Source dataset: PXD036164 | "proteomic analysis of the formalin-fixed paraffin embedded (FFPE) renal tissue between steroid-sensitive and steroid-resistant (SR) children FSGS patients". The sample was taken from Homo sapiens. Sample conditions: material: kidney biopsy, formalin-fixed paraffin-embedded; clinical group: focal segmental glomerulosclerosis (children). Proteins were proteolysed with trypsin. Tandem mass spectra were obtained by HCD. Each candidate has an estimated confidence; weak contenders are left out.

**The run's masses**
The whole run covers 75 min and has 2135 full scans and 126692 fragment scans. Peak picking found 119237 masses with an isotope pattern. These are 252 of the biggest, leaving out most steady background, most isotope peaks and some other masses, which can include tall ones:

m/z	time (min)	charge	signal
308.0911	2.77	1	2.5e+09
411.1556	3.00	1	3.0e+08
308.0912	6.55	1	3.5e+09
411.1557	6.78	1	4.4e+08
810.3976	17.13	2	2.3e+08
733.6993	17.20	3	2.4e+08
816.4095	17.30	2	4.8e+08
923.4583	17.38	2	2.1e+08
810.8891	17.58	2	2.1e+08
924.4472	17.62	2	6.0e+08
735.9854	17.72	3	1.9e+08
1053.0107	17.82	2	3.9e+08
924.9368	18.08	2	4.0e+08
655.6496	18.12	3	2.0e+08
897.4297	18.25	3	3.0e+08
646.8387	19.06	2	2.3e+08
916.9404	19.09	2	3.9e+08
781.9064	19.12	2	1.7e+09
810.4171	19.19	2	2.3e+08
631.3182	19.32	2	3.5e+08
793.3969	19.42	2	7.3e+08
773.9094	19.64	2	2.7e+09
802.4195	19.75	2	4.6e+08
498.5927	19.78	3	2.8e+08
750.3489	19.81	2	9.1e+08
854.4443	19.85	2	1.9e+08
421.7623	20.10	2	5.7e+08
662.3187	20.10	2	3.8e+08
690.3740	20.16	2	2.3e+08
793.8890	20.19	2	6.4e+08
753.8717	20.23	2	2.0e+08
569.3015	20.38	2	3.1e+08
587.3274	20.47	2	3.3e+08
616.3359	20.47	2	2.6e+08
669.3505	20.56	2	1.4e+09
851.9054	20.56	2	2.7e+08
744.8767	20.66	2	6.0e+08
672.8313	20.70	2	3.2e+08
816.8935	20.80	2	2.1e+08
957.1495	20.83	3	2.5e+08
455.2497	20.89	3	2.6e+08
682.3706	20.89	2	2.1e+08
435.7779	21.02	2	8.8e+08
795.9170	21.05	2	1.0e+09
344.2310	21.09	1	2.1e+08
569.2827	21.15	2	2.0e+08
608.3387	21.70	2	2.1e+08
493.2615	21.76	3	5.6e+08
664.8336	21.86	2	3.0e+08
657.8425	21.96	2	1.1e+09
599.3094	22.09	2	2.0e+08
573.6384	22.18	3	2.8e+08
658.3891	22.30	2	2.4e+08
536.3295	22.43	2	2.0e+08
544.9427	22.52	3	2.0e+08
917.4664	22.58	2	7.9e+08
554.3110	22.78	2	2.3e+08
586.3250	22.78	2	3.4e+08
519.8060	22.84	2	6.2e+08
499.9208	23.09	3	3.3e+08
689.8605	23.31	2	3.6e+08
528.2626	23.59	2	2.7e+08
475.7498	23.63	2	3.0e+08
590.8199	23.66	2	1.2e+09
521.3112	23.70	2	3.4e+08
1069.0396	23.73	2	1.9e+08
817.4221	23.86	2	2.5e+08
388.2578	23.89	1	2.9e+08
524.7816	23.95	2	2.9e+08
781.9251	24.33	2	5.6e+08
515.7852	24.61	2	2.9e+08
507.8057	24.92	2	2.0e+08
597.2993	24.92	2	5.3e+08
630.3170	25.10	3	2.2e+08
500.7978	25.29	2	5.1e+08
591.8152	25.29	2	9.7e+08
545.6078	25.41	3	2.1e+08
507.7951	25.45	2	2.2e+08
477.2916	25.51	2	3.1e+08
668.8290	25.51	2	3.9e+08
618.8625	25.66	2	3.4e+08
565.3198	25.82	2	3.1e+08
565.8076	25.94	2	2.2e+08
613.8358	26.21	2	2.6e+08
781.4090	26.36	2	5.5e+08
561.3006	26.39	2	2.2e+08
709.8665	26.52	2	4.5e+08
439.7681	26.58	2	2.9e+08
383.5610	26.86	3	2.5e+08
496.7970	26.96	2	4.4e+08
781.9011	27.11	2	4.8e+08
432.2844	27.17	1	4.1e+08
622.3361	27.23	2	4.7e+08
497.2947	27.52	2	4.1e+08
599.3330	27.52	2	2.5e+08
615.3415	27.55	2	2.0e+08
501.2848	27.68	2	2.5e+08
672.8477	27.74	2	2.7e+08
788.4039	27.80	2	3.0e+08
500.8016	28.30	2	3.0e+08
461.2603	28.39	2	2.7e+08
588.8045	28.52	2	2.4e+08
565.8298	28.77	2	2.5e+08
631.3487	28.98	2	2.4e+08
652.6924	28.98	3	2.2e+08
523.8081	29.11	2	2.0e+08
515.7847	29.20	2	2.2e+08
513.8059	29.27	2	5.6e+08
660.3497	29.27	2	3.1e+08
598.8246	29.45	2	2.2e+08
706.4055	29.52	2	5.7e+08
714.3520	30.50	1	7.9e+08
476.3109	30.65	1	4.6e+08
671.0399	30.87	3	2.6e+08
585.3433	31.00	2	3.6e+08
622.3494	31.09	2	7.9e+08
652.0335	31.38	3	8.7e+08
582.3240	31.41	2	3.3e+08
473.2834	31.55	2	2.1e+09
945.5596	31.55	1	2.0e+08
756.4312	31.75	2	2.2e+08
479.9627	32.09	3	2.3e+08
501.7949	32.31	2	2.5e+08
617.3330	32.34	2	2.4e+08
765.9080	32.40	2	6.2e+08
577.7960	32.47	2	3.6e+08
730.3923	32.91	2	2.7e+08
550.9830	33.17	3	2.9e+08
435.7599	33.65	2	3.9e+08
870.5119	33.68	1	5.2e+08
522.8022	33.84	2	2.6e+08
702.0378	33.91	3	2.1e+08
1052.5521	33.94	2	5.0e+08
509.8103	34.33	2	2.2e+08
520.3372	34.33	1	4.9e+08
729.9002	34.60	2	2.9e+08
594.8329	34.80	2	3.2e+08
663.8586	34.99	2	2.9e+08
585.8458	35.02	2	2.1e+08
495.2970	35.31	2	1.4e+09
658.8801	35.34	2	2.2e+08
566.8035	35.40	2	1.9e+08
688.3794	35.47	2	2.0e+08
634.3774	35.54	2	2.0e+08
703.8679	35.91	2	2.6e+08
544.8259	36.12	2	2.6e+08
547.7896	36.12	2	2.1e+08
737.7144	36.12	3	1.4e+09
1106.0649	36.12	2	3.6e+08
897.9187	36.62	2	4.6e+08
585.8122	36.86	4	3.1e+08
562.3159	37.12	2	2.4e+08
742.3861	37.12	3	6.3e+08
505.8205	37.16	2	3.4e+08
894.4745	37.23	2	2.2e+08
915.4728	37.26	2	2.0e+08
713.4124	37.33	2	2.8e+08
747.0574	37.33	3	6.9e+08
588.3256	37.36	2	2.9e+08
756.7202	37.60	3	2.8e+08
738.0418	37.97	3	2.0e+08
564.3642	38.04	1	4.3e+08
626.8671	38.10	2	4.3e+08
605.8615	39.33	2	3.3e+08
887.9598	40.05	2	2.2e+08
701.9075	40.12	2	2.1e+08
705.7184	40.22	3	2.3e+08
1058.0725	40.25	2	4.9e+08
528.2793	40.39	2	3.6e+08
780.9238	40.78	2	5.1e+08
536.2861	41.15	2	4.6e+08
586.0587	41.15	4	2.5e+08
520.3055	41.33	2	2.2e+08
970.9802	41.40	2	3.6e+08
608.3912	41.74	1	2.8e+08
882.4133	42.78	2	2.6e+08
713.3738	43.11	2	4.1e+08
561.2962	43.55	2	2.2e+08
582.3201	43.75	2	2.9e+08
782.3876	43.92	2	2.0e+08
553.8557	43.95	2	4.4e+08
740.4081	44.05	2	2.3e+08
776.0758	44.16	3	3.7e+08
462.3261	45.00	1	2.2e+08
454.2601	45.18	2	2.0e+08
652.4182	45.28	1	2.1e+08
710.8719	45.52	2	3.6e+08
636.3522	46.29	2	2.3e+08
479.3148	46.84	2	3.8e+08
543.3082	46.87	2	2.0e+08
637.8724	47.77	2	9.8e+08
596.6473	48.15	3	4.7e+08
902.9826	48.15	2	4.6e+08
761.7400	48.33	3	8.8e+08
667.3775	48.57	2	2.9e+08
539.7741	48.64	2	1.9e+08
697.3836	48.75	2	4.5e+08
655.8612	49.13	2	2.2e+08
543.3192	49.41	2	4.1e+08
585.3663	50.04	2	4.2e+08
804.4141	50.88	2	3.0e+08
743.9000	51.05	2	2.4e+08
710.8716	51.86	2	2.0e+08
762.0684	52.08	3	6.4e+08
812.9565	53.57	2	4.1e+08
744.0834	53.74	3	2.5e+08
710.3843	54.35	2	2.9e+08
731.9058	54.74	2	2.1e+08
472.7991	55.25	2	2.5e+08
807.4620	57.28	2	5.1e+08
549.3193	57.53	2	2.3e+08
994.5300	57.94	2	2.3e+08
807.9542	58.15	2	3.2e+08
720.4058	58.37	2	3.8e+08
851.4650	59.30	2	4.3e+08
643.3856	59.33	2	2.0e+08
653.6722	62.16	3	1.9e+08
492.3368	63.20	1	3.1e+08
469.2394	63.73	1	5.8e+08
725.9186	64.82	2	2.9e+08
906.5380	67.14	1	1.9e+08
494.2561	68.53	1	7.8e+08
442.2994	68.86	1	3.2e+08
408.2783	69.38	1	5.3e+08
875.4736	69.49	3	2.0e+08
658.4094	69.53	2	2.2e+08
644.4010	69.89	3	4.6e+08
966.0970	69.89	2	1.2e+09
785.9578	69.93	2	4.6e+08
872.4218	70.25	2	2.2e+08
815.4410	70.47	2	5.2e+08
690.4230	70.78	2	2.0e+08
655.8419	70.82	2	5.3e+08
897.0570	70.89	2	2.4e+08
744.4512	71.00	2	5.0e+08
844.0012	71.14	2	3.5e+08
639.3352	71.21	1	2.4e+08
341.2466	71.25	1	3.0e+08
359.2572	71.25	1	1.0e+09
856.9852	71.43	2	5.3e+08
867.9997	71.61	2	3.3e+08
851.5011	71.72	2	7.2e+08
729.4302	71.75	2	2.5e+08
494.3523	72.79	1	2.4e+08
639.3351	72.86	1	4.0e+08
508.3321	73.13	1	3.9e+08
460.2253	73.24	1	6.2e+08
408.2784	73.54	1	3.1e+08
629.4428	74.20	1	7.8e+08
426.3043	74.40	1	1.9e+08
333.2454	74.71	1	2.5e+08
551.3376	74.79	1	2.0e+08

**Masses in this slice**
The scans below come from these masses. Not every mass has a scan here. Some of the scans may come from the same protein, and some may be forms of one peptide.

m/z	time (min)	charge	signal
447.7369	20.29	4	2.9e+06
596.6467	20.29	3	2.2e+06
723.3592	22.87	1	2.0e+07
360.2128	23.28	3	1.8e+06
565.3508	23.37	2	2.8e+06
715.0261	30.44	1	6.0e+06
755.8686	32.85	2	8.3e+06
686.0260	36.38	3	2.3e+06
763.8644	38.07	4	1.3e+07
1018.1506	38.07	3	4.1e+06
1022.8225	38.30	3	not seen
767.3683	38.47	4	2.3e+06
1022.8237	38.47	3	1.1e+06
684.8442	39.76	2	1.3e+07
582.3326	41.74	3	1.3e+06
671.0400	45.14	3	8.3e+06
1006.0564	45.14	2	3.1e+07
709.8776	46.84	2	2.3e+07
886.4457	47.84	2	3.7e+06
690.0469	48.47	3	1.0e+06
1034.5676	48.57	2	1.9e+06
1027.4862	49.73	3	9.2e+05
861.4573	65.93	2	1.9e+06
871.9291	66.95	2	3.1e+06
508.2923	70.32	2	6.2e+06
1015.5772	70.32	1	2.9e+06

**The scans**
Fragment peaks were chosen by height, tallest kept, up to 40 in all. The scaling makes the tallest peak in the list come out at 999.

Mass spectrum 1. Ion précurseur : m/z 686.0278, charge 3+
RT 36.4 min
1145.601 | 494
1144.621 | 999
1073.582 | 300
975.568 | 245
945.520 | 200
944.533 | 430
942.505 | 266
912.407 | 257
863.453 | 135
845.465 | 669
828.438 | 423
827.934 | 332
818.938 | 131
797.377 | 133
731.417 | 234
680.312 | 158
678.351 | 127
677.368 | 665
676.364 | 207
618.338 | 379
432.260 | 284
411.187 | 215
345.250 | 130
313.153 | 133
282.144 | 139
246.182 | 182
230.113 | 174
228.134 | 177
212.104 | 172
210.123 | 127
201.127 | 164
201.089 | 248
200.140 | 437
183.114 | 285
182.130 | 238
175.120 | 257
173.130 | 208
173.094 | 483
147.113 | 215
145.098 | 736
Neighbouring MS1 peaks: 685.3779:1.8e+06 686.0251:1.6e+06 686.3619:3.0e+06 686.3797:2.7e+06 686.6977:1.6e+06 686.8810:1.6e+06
Ions assigned: 145.098 a2, 173.094 b2, 828.438 y15(2+)+i, 827.934 y15(2+), 975.568 y8, 147.113 y1, 173.130 y3(2+), 246.182 y2, 230.113 b3, 212.104 b3-H2O, 863.453 y16(2+), 313.153 b4-H2O, 818.938 y15-H2O(2+), 345.250 y3
Putative peptide: TAGTAPSGAHTEPWTFVVVK (highly likely)

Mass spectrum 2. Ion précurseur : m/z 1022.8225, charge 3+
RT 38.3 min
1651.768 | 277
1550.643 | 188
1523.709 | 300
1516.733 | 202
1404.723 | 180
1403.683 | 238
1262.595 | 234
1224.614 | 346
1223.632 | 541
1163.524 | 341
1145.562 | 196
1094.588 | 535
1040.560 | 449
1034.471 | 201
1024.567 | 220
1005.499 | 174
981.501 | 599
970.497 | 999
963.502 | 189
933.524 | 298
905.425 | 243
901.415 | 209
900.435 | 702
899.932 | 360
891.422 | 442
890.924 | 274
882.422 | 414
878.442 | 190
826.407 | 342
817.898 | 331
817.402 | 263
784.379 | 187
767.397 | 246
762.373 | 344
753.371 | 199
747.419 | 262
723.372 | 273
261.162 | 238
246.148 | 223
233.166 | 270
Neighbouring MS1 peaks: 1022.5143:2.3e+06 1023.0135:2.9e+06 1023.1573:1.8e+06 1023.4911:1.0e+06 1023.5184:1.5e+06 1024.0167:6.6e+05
Ions assigned: 1163.524 y10, 747.419 b6, 905.425 y8, 1403.683 b12, 1262.595 y11, 1034.471 y9, 1550.643 y13
Putative peptide: K[+14.0157]FPVFNPATEEELC[+57.0215]QVEEGDKEDVDK (less likely)

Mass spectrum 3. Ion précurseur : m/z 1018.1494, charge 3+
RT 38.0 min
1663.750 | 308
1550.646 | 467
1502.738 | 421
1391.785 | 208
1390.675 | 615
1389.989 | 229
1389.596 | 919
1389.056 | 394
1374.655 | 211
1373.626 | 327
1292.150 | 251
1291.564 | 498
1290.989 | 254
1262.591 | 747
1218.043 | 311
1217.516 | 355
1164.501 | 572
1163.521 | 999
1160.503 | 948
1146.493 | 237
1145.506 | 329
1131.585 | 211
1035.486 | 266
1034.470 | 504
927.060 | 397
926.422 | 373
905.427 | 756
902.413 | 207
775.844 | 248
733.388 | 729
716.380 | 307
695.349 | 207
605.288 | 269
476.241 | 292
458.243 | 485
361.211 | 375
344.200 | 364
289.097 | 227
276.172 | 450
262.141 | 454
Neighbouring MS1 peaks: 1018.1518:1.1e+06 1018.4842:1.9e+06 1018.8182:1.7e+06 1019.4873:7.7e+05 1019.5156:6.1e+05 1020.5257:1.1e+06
Ions assigned: 1163.521 y10, 1160.503 b20(2+), 905.427 y8, 1262.591 y11, 733.388 y6, 1034.470 y9, 458.243 int. PVFN, 1550.646 y13, 262.141 y2, 276.172 b2, 1502.738 b13, 361.211 y3, 926.422 y24(3+), 344.200 int. FPV, 1217.516 y21(2+), 1145.506 y10-H2O, 1373.626 y12-NH3, 1663.750 y14, 716.380 b6-NH3, 476.241 y4, 605.288 y5, 775.844 y13(2+), 1146.493 y10-NH3, 289.097 int. C[+57.0215]Q, 1131.585 b10, 695.349 b12(2+)
Putative peptide: KFPVFNPATEEELC[+57.0215]QVEEGDKEDVDK (almost certain)

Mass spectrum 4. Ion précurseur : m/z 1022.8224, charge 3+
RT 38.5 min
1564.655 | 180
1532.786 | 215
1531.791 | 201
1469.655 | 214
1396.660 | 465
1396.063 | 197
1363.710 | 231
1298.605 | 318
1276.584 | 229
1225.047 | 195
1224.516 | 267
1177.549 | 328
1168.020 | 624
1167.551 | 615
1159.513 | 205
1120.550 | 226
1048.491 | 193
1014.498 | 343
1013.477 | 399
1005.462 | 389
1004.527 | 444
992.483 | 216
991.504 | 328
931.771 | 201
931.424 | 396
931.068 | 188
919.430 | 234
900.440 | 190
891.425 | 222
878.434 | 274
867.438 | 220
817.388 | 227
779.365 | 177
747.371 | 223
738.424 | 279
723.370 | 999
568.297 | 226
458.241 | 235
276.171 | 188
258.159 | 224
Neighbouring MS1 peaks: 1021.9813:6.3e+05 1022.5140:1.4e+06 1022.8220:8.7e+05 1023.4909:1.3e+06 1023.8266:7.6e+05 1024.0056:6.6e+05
Ions assigned: none
Putative peptide: none found

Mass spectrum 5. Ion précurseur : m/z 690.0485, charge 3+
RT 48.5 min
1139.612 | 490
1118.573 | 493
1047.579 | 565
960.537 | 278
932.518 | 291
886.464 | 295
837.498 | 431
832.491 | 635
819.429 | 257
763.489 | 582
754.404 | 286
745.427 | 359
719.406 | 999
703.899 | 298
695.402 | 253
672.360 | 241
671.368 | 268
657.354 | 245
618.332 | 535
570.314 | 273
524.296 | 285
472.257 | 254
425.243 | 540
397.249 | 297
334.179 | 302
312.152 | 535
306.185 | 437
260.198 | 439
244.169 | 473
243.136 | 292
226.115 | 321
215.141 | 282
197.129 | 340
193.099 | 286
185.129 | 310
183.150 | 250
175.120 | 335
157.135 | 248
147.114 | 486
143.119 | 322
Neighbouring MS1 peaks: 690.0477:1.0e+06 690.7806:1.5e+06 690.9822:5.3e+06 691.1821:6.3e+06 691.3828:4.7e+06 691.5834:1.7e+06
Ions assigned: 618.332 b5, 1139.612 y11, 147.114 y1, 306.185 a2, 334.179 b2, 886.464 y8, 243.136 y4-H2O(2+), 193.099 a1, 570.314 y11(2+), 657.354 y6
Putative peptide: [+57.0215]-YILGNPLTPGVTQGPQIDK (about even)

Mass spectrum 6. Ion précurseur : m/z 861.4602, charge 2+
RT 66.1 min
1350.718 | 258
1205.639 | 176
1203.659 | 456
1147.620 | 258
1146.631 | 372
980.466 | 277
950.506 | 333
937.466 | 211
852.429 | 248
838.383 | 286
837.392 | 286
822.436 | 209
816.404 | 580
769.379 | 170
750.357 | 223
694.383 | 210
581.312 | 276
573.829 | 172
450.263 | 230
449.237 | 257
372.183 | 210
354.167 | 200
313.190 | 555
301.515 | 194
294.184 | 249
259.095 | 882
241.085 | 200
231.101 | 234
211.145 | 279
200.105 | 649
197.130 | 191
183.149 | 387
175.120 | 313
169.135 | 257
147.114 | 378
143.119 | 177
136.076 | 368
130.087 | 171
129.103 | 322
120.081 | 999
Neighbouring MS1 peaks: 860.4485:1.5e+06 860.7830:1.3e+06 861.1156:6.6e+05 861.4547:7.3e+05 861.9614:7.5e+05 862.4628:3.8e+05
Ions assigned: 120.081 imm. F, 259.095 b2, 1203.659 y10, 147.114 y1, 1146.631 y9, 950.506 y7, 129.103 y1-H2O, 581.312 y4, 1350.718 y11, 169.135 int. PV-CO, 294.184 y2, 852.429 precursor-H2O(2+), 231.101 a2, 450.263 y3, 372.183 b3, 694.383 y5, 241.085 b2-H2O, 354.167 b3-H2O, 197.130 int. PV, 573.829 y9(2+), 130.087 y1-NH3
Putative peptide: EEIFGPVQQIMK[+27.9949]FK (highly likely)

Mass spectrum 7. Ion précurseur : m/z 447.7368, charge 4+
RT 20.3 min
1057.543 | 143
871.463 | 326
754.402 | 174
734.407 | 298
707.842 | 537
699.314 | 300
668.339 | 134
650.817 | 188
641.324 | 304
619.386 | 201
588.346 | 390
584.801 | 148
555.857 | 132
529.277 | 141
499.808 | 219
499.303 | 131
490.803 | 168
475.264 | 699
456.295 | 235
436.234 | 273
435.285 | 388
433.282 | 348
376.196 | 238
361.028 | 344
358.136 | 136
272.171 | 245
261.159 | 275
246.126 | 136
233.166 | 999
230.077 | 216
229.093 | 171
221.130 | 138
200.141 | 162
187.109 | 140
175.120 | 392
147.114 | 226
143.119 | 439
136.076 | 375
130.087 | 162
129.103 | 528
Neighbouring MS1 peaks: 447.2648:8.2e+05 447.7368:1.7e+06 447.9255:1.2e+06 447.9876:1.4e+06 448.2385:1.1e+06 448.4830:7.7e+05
Ions assigned: 233.166 a2, 707.842 y12(2+), 129.103 y1-H2O, 433.282 y4, 871.463 y8, 699.314 y12-NH3(2+), 734.407 y7, 261.159 b2, 436.234 y8(2+), 147.114 y1, 619.386 y6, 650.817 y11(2+), 229.093 int. NN, 130.087 y1-NH3, 200.141 int. GK[+14.0157], 584.801 y10-H2O(2+), 1057.543 y9, 529.277 y9(2+), 187.109 int. SV, 358.136 int. NNE
Putative peptide: IFINNEWHDSVSGK[+14.0157]K (highly likely)

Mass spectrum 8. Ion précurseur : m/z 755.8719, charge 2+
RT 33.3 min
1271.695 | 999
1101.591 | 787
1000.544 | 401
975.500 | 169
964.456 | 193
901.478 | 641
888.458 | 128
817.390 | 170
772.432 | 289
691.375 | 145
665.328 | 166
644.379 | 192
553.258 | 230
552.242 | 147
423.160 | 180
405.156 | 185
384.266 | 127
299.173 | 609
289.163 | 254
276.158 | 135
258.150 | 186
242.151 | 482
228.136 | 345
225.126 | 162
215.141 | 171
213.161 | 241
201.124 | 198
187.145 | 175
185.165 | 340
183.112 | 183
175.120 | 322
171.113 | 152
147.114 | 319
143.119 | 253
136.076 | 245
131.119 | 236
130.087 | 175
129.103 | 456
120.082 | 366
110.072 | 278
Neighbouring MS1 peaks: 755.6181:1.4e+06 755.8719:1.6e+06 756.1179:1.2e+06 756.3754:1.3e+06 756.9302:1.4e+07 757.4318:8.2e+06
Ions assigned: none
Putative peptide: none found

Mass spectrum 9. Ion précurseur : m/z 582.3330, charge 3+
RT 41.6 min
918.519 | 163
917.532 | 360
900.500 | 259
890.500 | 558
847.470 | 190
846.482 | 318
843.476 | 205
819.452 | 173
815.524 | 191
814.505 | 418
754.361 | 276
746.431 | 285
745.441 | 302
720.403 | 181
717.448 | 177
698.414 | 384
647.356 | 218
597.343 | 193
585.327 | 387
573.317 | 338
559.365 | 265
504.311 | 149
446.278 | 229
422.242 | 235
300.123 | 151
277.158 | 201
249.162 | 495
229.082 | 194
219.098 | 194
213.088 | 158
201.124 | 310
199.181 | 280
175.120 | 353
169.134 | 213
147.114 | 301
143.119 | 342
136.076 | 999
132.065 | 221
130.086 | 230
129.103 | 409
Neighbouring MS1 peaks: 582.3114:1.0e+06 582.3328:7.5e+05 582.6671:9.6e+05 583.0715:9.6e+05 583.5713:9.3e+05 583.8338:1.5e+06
Ions assigned: 129.103 y1-H2O, 585.327 b5, 698.414 b6, 147.114 y1, 746.431 y6, 900.500 y8, 422.242 y7(2+), 130.086 y1-NH3, 647.356 y5, 843.476 y7
Putative peptide: IAK[+14.0157]EEIFGPVQQIMK (about even); else IAKEE[+14.0157]IFGPVQQIMK (less likely); else IAKE[+14.0157]EIFGPVQQIMK (less likely)

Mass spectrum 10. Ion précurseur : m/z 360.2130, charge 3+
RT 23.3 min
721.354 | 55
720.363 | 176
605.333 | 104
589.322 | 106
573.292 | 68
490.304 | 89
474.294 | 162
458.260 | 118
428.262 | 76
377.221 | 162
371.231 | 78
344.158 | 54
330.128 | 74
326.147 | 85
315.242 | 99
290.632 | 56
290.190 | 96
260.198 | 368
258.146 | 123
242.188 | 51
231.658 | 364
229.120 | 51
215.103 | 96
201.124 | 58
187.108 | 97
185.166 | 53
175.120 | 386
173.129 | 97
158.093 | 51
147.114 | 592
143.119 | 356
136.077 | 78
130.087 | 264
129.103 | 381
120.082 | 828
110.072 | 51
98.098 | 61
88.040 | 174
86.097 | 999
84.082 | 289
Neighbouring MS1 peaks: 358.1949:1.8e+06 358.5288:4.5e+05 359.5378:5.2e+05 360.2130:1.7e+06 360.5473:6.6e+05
Ions assigned: 86.097 imm. L/I, 120.082 imm. F, 147.114 y1, 129.103 y1-H2O, 260.198 y2, 84.082 imm. K-NH3, 130.087 y1-NH3, 720.363 b6, 88.040 imm. D, 474.294 y4, 377.221 b3, 458.260 int. K[+14.0157]SLD, 589.322 y5, 605.333 b5, 187.108 int. DV-CO, 173.129 int. SL-CO, 215.103 int. DV, 290.190 b2, 490.304 b4, 201.124 int. SL, 242.188 y2-H2O, 229.120 int. LD
Putative peptide: FK[+14.0157]SLDDVIK (highly likely)

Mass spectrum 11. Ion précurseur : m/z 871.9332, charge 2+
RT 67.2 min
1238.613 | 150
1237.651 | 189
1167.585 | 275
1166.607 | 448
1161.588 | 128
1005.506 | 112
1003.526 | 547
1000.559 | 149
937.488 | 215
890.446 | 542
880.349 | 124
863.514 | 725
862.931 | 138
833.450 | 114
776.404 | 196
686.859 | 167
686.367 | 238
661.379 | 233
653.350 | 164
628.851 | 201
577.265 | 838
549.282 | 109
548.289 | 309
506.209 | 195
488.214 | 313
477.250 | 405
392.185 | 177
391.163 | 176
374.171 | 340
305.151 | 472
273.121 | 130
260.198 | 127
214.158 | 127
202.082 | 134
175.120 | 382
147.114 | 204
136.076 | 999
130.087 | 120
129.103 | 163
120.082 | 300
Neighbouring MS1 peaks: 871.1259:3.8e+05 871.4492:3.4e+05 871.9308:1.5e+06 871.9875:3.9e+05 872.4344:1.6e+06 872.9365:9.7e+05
Ions assigned: 136.076 imm. Y, 577.265 b5, 1003.526 y9, 890.446 y8, 305.151 b2, 1166.607 y10, 477.250 y4, 374.171 b3-H2O, 488.214 b4-H2O, 548.289 y5, 661.379 y6, 147.114 y1, 776.404 y7, 1237.651 y11, 392.185 b3, 129.103 y1-H2O, 862.931 precursor-H2O(2+), 202.082 int. SN, 273.121 int. SNA, 260.198 y2, 130.087 y1-NH3
Putative peptide: [+27.9949]-LYSNAYLNDLAGC[+57.0215]IK (highly likely)

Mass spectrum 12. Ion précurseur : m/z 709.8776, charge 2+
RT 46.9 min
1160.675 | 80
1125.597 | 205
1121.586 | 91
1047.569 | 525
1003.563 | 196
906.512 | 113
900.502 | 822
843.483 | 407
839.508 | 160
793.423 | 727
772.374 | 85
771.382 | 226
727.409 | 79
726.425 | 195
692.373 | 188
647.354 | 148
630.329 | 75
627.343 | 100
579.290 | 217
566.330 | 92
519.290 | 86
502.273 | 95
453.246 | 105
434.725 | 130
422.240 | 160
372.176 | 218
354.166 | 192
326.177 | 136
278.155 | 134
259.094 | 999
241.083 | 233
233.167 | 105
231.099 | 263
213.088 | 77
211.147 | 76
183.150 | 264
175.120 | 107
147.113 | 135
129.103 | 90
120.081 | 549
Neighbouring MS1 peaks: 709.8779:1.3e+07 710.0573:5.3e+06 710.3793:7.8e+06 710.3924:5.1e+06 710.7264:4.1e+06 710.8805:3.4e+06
Compared with scan 6, this peptide measures about 303.17 Da lighter. Recurring here: scan 6's b2, b3 and y1. Moved by the same mass, divided by the ion's charge: that scan's y4 to 278.155 (y2 here), y7 to 647.354 (y5 here), y9 to 843.483 (y7 here), y9(2+) to 422.240 (y7(2+) here), y10 to 900.502 (y8 here).
Ions assigned: 259.094 b2, 900.502 y8, 120.081 imm. F, 1047.569 y9, 843.483 y7, 231.099 a2, 241.083 b2-H2O, 372.176 b3, 354.166 b3-H2O, 422.240 y7(2+), 647.354 y5, 147.113 y1, 278.155 y2, 453.246 int. PVQQ, 502.273 y4-NH3, 566.330 int. PVQQI, 129.103 y1-H2O, 519.290 y4, 772.374 b7, 630.329 y5-NH3
Putative peptide: EEIFGPVQQIMK (almost certain)

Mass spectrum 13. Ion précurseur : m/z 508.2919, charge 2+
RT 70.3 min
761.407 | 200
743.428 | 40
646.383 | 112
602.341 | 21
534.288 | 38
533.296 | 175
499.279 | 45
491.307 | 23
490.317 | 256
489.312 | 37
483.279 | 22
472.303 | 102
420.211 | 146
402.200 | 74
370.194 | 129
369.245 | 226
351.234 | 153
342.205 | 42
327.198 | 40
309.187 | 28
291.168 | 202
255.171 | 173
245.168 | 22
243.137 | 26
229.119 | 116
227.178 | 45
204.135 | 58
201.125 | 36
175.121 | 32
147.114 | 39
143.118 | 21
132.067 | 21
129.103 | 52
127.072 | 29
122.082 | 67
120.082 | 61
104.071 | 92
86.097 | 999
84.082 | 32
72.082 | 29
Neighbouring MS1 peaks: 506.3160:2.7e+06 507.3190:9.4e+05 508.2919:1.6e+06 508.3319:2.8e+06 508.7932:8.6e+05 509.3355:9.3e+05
Ions assigned: 86.097 imm. L/I, 291.168 y3, 761.407 y7, 533.296 y5, 255.171 b2, 420.211 y4, 370.194 b3, 229.119 int. LD, 646.383 y6, 402.200 y4-H2O, 204.135 y2, 129.103 y1-H2O, 499.279 precursor-H2O(2+), 227.178 a2, 342.205 a3, 147.114 y1, 201.125 int. LD-CO, 84.082 imm. K-NH3, 243.137 int. IE, 483.279 b4
Putative peptide: [+27.9949]-ILDLIESGK (highly likely)

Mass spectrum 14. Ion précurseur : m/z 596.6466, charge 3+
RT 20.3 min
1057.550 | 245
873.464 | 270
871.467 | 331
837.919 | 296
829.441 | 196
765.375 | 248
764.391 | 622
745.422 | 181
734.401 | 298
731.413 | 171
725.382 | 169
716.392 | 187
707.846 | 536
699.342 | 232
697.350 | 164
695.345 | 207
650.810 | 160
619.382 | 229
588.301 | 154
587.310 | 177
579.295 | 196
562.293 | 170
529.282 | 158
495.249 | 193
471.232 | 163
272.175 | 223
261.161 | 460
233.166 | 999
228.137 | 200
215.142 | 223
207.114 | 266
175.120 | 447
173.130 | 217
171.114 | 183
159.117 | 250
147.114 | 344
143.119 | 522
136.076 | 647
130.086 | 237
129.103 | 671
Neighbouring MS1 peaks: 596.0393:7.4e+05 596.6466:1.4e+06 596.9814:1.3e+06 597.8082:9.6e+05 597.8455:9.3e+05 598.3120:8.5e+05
Same neutral mass as scan 7, at another charge and at about the same time. Recurring here: that scan's y1, y6, y7, y8, y9, y9(2+), y11(2+) and y12(2+).
Ions assigned: 233.166 a2, 129.103 y1-H2O, 764.391 y13(2+), 707.846 y12(2+), 261.161 b2, 147.114 y1, 871.467 y8, 734.401 y7, 837.919 y14(2+), 1057.550 y9, 130.086 y1-NH3, 619.382 y6, 228.137 int. IN, 716.392 y7-H2O, 650.810 y11(2+), 529.282 y9(2+)
Putative peptide: IFINNEWHDSVSGK[+14.0157]K (more likely than not)

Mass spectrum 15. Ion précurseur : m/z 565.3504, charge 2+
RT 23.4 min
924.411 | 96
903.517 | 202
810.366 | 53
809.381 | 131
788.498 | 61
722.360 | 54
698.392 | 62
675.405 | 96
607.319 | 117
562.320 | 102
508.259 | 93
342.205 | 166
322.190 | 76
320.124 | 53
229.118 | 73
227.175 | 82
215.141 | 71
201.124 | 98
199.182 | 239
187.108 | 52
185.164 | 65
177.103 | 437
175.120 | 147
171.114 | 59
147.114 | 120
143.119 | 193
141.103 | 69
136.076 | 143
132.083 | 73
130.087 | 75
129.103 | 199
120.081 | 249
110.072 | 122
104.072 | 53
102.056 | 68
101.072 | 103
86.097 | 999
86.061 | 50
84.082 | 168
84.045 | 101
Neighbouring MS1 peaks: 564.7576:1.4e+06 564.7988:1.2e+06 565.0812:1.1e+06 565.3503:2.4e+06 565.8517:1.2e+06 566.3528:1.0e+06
Ions assigned: 86.097 imm. L/I, 199.182 a2, 903.517 y8, 129.103 y1-H2O, 84.082 imm. K-NH3, 342.205 b3, 147.114 y1, 562.320 y5, 84.045 imm. E-H2O, 675.405 y6, 227.175 b2, 130.087 y1-NH3, 102.056 imm. E, 788.498 y7
Putative peptide: ILDLIESGK[+14.0157]K (about even); else ILDLIE[+14.0157]SGKK (less likely)

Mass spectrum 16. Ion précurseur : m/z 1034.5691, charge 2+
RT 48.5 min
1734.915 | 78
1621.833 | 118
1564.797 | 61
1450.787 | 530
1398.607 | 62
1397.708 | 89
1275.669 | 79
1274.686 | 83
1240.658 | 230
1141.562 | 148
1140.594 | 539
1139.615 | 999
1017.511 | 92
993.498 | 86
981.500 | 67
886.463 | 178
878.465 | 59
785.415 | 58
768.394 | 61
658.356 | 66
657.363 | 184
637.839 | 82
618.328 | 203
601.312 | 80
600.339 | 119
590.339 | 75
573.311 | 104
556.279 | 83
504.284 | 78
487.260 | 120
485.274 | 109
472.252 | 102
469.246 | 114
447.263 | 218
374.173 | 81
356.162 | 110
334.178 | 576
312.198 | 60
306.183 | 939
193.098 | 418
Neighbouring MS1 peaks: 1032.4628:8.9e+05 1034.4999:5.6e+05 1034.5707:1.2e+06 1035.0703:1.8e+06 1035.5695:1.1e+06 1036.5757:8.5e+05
Ions assigned: 1139.615 y11, 306.183 a2, 334.178 b2, 1450.787 y14, 193.098 a1, 1240.658 y12, 447.263 b3, 618.328 b5, 657.363 y6, 886.463 y8, 600.339 y5, 1621.833 y16, 485.274 y4-H2O, 504.284 b4, 1734.915 y17, 768.394 y7-NH3, 785.415 y7
Putative peptide: [+57.0215]-YILGNPLTPGVTQGPQIDK (more likely than not)

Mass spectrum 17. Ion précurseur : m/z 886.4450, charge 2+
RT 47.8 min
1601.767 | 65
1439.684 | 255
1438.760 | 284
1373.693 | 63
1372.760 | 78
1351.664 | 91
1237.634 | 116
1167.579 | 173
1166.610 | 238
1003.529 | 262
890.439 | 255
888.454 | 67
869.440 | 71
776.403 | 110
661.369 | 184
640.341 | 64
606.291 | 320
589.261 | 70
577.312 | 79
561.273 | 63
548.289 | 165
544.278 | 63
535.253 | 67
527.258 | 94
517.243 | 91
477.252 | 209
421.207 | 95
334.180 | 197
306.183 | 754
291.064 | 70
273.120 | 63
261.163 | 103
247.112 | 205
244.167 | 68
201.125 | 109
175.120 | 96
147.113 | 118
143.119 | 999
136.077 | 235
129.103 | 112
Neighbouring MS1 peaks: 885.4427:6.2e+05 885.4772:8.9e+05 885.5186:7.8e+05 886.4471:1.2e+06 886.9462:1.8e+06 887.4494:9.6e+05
Relative to scan 11, the neutral mass is about 29.02 Da heavier. The peaks in common include scan 11's y4, y5, y6, y7, y8, y9, y10 and y11. Moved by the same mass: scan 11's b2 to 334.180, b3 to 421.207, b5 to 606.291.
Ions assigned: 143.119 a1, 306.183 a2, 606.291 b5, 1003.529 y9, 890.439 y8, 1166.610 y10, 136.077 imm. Y, 477.252 y4, 334.180 b2, 661.369 y6, 548.289 y5, 147.113 y1, 1237.634 y11, 129.103 y1-H2O, 776.403 y7, 421.207 b3, 1351.664 y12, 517.243 b4-H2O, 589.261 b5-NH3, 535.253 b4, 1601.767 y14, 273.120 int. SNA
Putative peptide: [+57.0215]-LYSNAYLNDLAGC[+57.0215]IK (highly likely)

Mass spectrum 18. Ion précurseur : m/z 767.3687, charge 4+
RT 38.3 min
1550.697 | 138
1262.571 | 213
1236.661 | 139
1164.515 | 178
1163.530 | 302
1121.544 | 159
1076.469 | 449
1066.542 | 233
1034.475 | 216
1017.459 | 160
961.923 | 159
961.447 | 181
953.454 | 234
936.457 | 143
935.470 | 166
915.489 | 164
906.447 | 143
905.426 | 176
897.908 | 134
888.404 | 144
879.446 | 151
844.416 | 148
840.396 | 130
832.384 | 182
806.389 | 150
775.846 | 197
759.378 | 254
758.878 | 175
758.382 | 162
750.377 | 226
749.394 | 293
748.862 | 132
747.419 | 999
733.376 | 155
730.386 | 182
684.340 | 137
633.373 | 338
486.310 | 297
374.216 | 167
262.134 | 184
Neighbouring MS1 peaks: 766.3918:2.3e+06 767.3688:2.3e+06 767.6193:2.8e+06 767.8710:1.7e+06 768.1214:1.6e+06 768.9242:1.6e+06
Ions assigned: 747.419 b6, 1076.469 y18(2+), 633.373 b5, 486.310 b4, 759.378 b13(2+)+i, 750.377 b13-NH3(2+), 1034.475 y9, 1262.571 y11, 775.846 y13(2+), 730.386 b6-NH3, 832.384 y14(2+), 905.426 y8, 758.878 b13(2+), 374.216 b6(2+), 733.376 y6, 888.404 y8-NH3
Putative peptide: K[+14.0157]FPVFNPATEEELC[+57.0215]QVEEGDKEDVDK (less likely)

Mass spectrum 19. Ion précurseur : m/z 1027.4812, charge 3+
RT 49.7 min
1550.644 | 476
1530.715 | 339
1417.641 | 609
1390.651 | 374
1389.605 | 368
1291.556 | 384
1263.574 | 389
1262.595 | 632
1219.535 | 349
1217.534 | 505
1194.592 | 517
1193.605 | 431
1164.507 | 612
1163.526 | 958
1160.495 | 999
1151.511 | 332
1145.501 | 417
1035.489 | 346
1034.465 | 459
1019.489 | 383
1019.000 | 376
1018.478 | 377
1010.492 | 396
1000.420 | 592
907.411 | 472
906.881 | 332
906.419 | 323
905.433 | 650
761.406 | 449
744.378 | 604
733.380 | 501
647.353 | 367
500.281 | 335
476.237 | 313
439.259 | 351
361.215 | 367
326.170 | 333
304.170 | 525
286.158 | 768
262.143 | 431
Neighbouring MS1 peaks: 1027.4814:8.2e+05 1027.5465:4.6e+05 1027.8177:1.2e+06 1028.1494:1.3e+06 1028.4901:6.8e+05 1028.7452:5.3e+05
Compared with scan 3, the neutral mass is about 28.00 Da heavier. Recurring here: that scan's y4, y6, y8, y9, y10, y11, y13 and y21(2+). Moved by the same mass: that scan's b2 to 304.170.
Ions assigned: 1160.495 y20(2+), 1163.526 y10, 286.158 b2-H2O, 905.433 y8, 1262.595 y11, 1417.641 b12, 744.378 b6-NH3, 304.170 b2, 1217.534 y21(2+), 733.380 y6, 1550.644 y13, 1034.465 y9, 761.406 b6, 262.143 y2, 1145.501 y10-H2O, 1390.651 y12, 361.215 y3, 647.353 b5, 500.281 b4, 1151.511 y20-H2O(2+), 476.237 y4
Putative peptide: [+27.9949]-KFPVFNPATEEELC[+57.0215]QVEEGDKEDVDK (highly likely)

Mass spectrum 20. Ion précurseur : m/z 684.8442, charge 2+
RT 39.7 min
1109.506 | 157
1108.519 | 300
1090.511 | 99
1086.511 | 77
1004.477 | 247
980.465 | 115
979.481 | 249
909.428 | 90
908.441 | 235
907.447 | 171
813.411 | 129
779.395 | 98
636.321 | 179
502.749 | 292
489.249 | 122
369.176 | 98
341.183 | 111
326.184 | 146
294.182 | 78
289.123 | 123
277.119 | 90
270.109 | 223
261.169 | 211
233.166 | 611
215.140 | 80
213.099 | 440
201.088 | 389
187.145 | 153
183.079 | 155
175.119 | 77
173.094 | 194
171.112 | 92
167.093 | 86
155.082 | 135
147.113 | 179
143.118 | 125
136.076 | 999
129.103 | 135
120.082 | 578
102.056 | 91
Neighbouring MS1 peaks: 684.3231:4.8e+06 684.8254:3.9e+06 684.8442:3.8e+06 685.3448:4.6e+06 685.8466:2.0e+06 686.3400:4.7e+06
Ions assigned: 233.166 a2, 120.082 imm. F, 1108.519 y9, 979.481 y8, 908.441 y7, 147.113 y1, 129.103 y1-H2O, 1090.511 y9-H2O, 779.395 y6, 102.056 imm. E, 294.182 y2
Putative peptide: LFEAEEQDLFK (almost certain)

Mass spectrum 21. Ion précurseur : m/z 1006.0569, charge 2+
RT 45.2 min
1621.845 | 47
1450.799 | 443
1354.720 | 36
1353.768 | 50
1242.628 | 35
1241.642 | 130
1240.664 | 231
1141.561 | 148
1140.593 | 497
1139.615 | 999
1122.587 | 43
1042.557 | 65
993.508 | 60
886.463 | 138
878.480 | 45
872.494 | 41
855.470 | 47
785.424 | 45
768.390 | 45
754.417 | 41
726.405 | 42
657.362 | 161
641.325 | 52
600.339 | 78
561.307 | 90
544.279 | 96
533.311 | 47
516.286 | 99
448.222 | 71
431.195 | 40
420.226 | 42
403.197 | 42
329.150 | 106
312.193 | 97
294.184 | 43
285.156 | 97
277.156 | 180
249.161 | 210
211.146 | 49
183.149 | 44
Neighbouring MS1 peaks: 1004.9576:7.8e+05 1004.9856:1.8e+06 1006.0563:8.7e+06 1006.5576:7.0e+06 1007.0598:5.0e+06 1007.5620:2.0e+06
Ions assigned: 1139.615 y11, 1450.799 y14, 1240.664 y12, 249.161 a2, 277.156 b2, 657.362 y6, 886.463 y8, 285.156 int. LGN, 312.193 int. PLT, 544.279 b5-NH3, 561.307 b5, 600.339 y5, 1042.557 y10, 211.146 int. PL, 533.311 a5, 855.470 b8-NH3, 768.390 y7-NH3, 785.424 y7, 183.149 int. PL-CO, 294.184 int. PLT-H2O, 1122.587 y11-NH3, 754.417 b7-NH3, 872.494 b8
Putative peptide: YILGNPLTPGVTQGPQIDK (almost certain)

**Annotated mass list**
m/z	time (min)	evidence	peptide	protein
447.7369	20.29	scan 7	IFINNEWHDSVSGK[+14.0157]K	ALDH1A1
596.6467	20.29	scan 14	IFINNEWHDSVSGK[+14.0157]K (uncertain)	ALDH1A1, if the peptide is right
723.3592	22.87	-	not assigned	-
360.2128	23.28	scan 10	FK[+14.0157]SLDDVIK	ALDH1A1
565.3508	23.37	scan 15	ILDLIESGK[+14.0157]K (site uncertain)	ALDH1A1
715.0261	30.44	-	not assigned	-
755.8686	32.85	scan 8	not assigned	-
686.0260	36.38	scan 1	TAGTAPSGAHTEPWTFVVVK	IYD
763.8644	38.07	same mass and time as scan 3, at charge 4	KFPVFNPATEEELC[+57.0215]QVEEGDKEDVDK	ALDH1A1
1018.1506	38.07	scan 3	KFPVFNPATEEELC[+57.0215]QVEEGDKEDVDK	ALDH1A1
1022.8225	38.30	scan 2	K[+14.0157]FPVFNPATEEELC[+57.0215]QVEEGDKEDVDK (only a guess)	ALDH1A1, if the peptide is right
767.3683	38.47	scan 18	K[+14.0157]FPVFNPATEEELC[+57.0215]QVEEGDKEDVDK (only a guess)	ALDH1A1, if the peptide is right
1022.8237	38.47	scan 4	not assigned	-
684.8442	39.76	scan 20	LFEAEEQDLFK	EHD1
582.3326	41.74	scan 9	IAK[+14.0157]EEIFGPVQQIMK (site uncertain)	ALDH1A1
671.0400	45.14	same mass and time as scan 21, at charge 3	YILGNPLTPGVTQGPQIDK	ALDH1A1
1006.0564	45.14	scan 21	YILGNPLTPGVTQGPQIDK	ALDH1A1
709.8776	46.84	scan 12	EEIFGPVQQIMK	ALDH1A1
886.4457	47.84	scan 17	[+57.0215]-LYSNAYLNDLAGC[+57.0215]IK	ALDH1A1
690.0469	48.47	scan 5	[+57.0215]-YILGNPLTPGVTQGPQIDK (only a guess)	ALDH1A1, if the peptide is right
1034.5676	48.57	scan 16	[+57.0215]-YILGNPLTPGVTQGPQIDK (uncertain)	ALDH1A1, if the peptide is right
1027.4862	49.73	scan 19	[+27.9949]-KFPVFNPATEEELC[+57.0215]QVEEGDKEDVDK	ALDH1A1
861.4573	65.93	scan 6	EEIFGPVQQIMK[+27.9949]FK	ALDH1A1
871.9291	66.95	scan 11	[+27.9949]-LYSNAYLNDLAGC[+57.0215]IK	ALDH1A1
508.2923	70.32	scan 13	[+27.9949]-ILDLIESGK	ALDH1A1
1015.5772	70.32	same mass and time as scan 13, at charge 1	[+27.9949]-ILDLIESGK	ALDH1A1

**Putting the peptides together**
- Scans 3, 6, 7, 9, 10, 11, 12, 13, 15, 17, 19 and 21: 10 peptides of Aldehyde dehydrogenase 1A1 (ALDH1A1, P00352). These scans cover residues 23-62, 114-128, 330-348, 354-363 and 396-419 of its 501 residues. Scans 2, 5, 14, 16 and 18 may belong here too.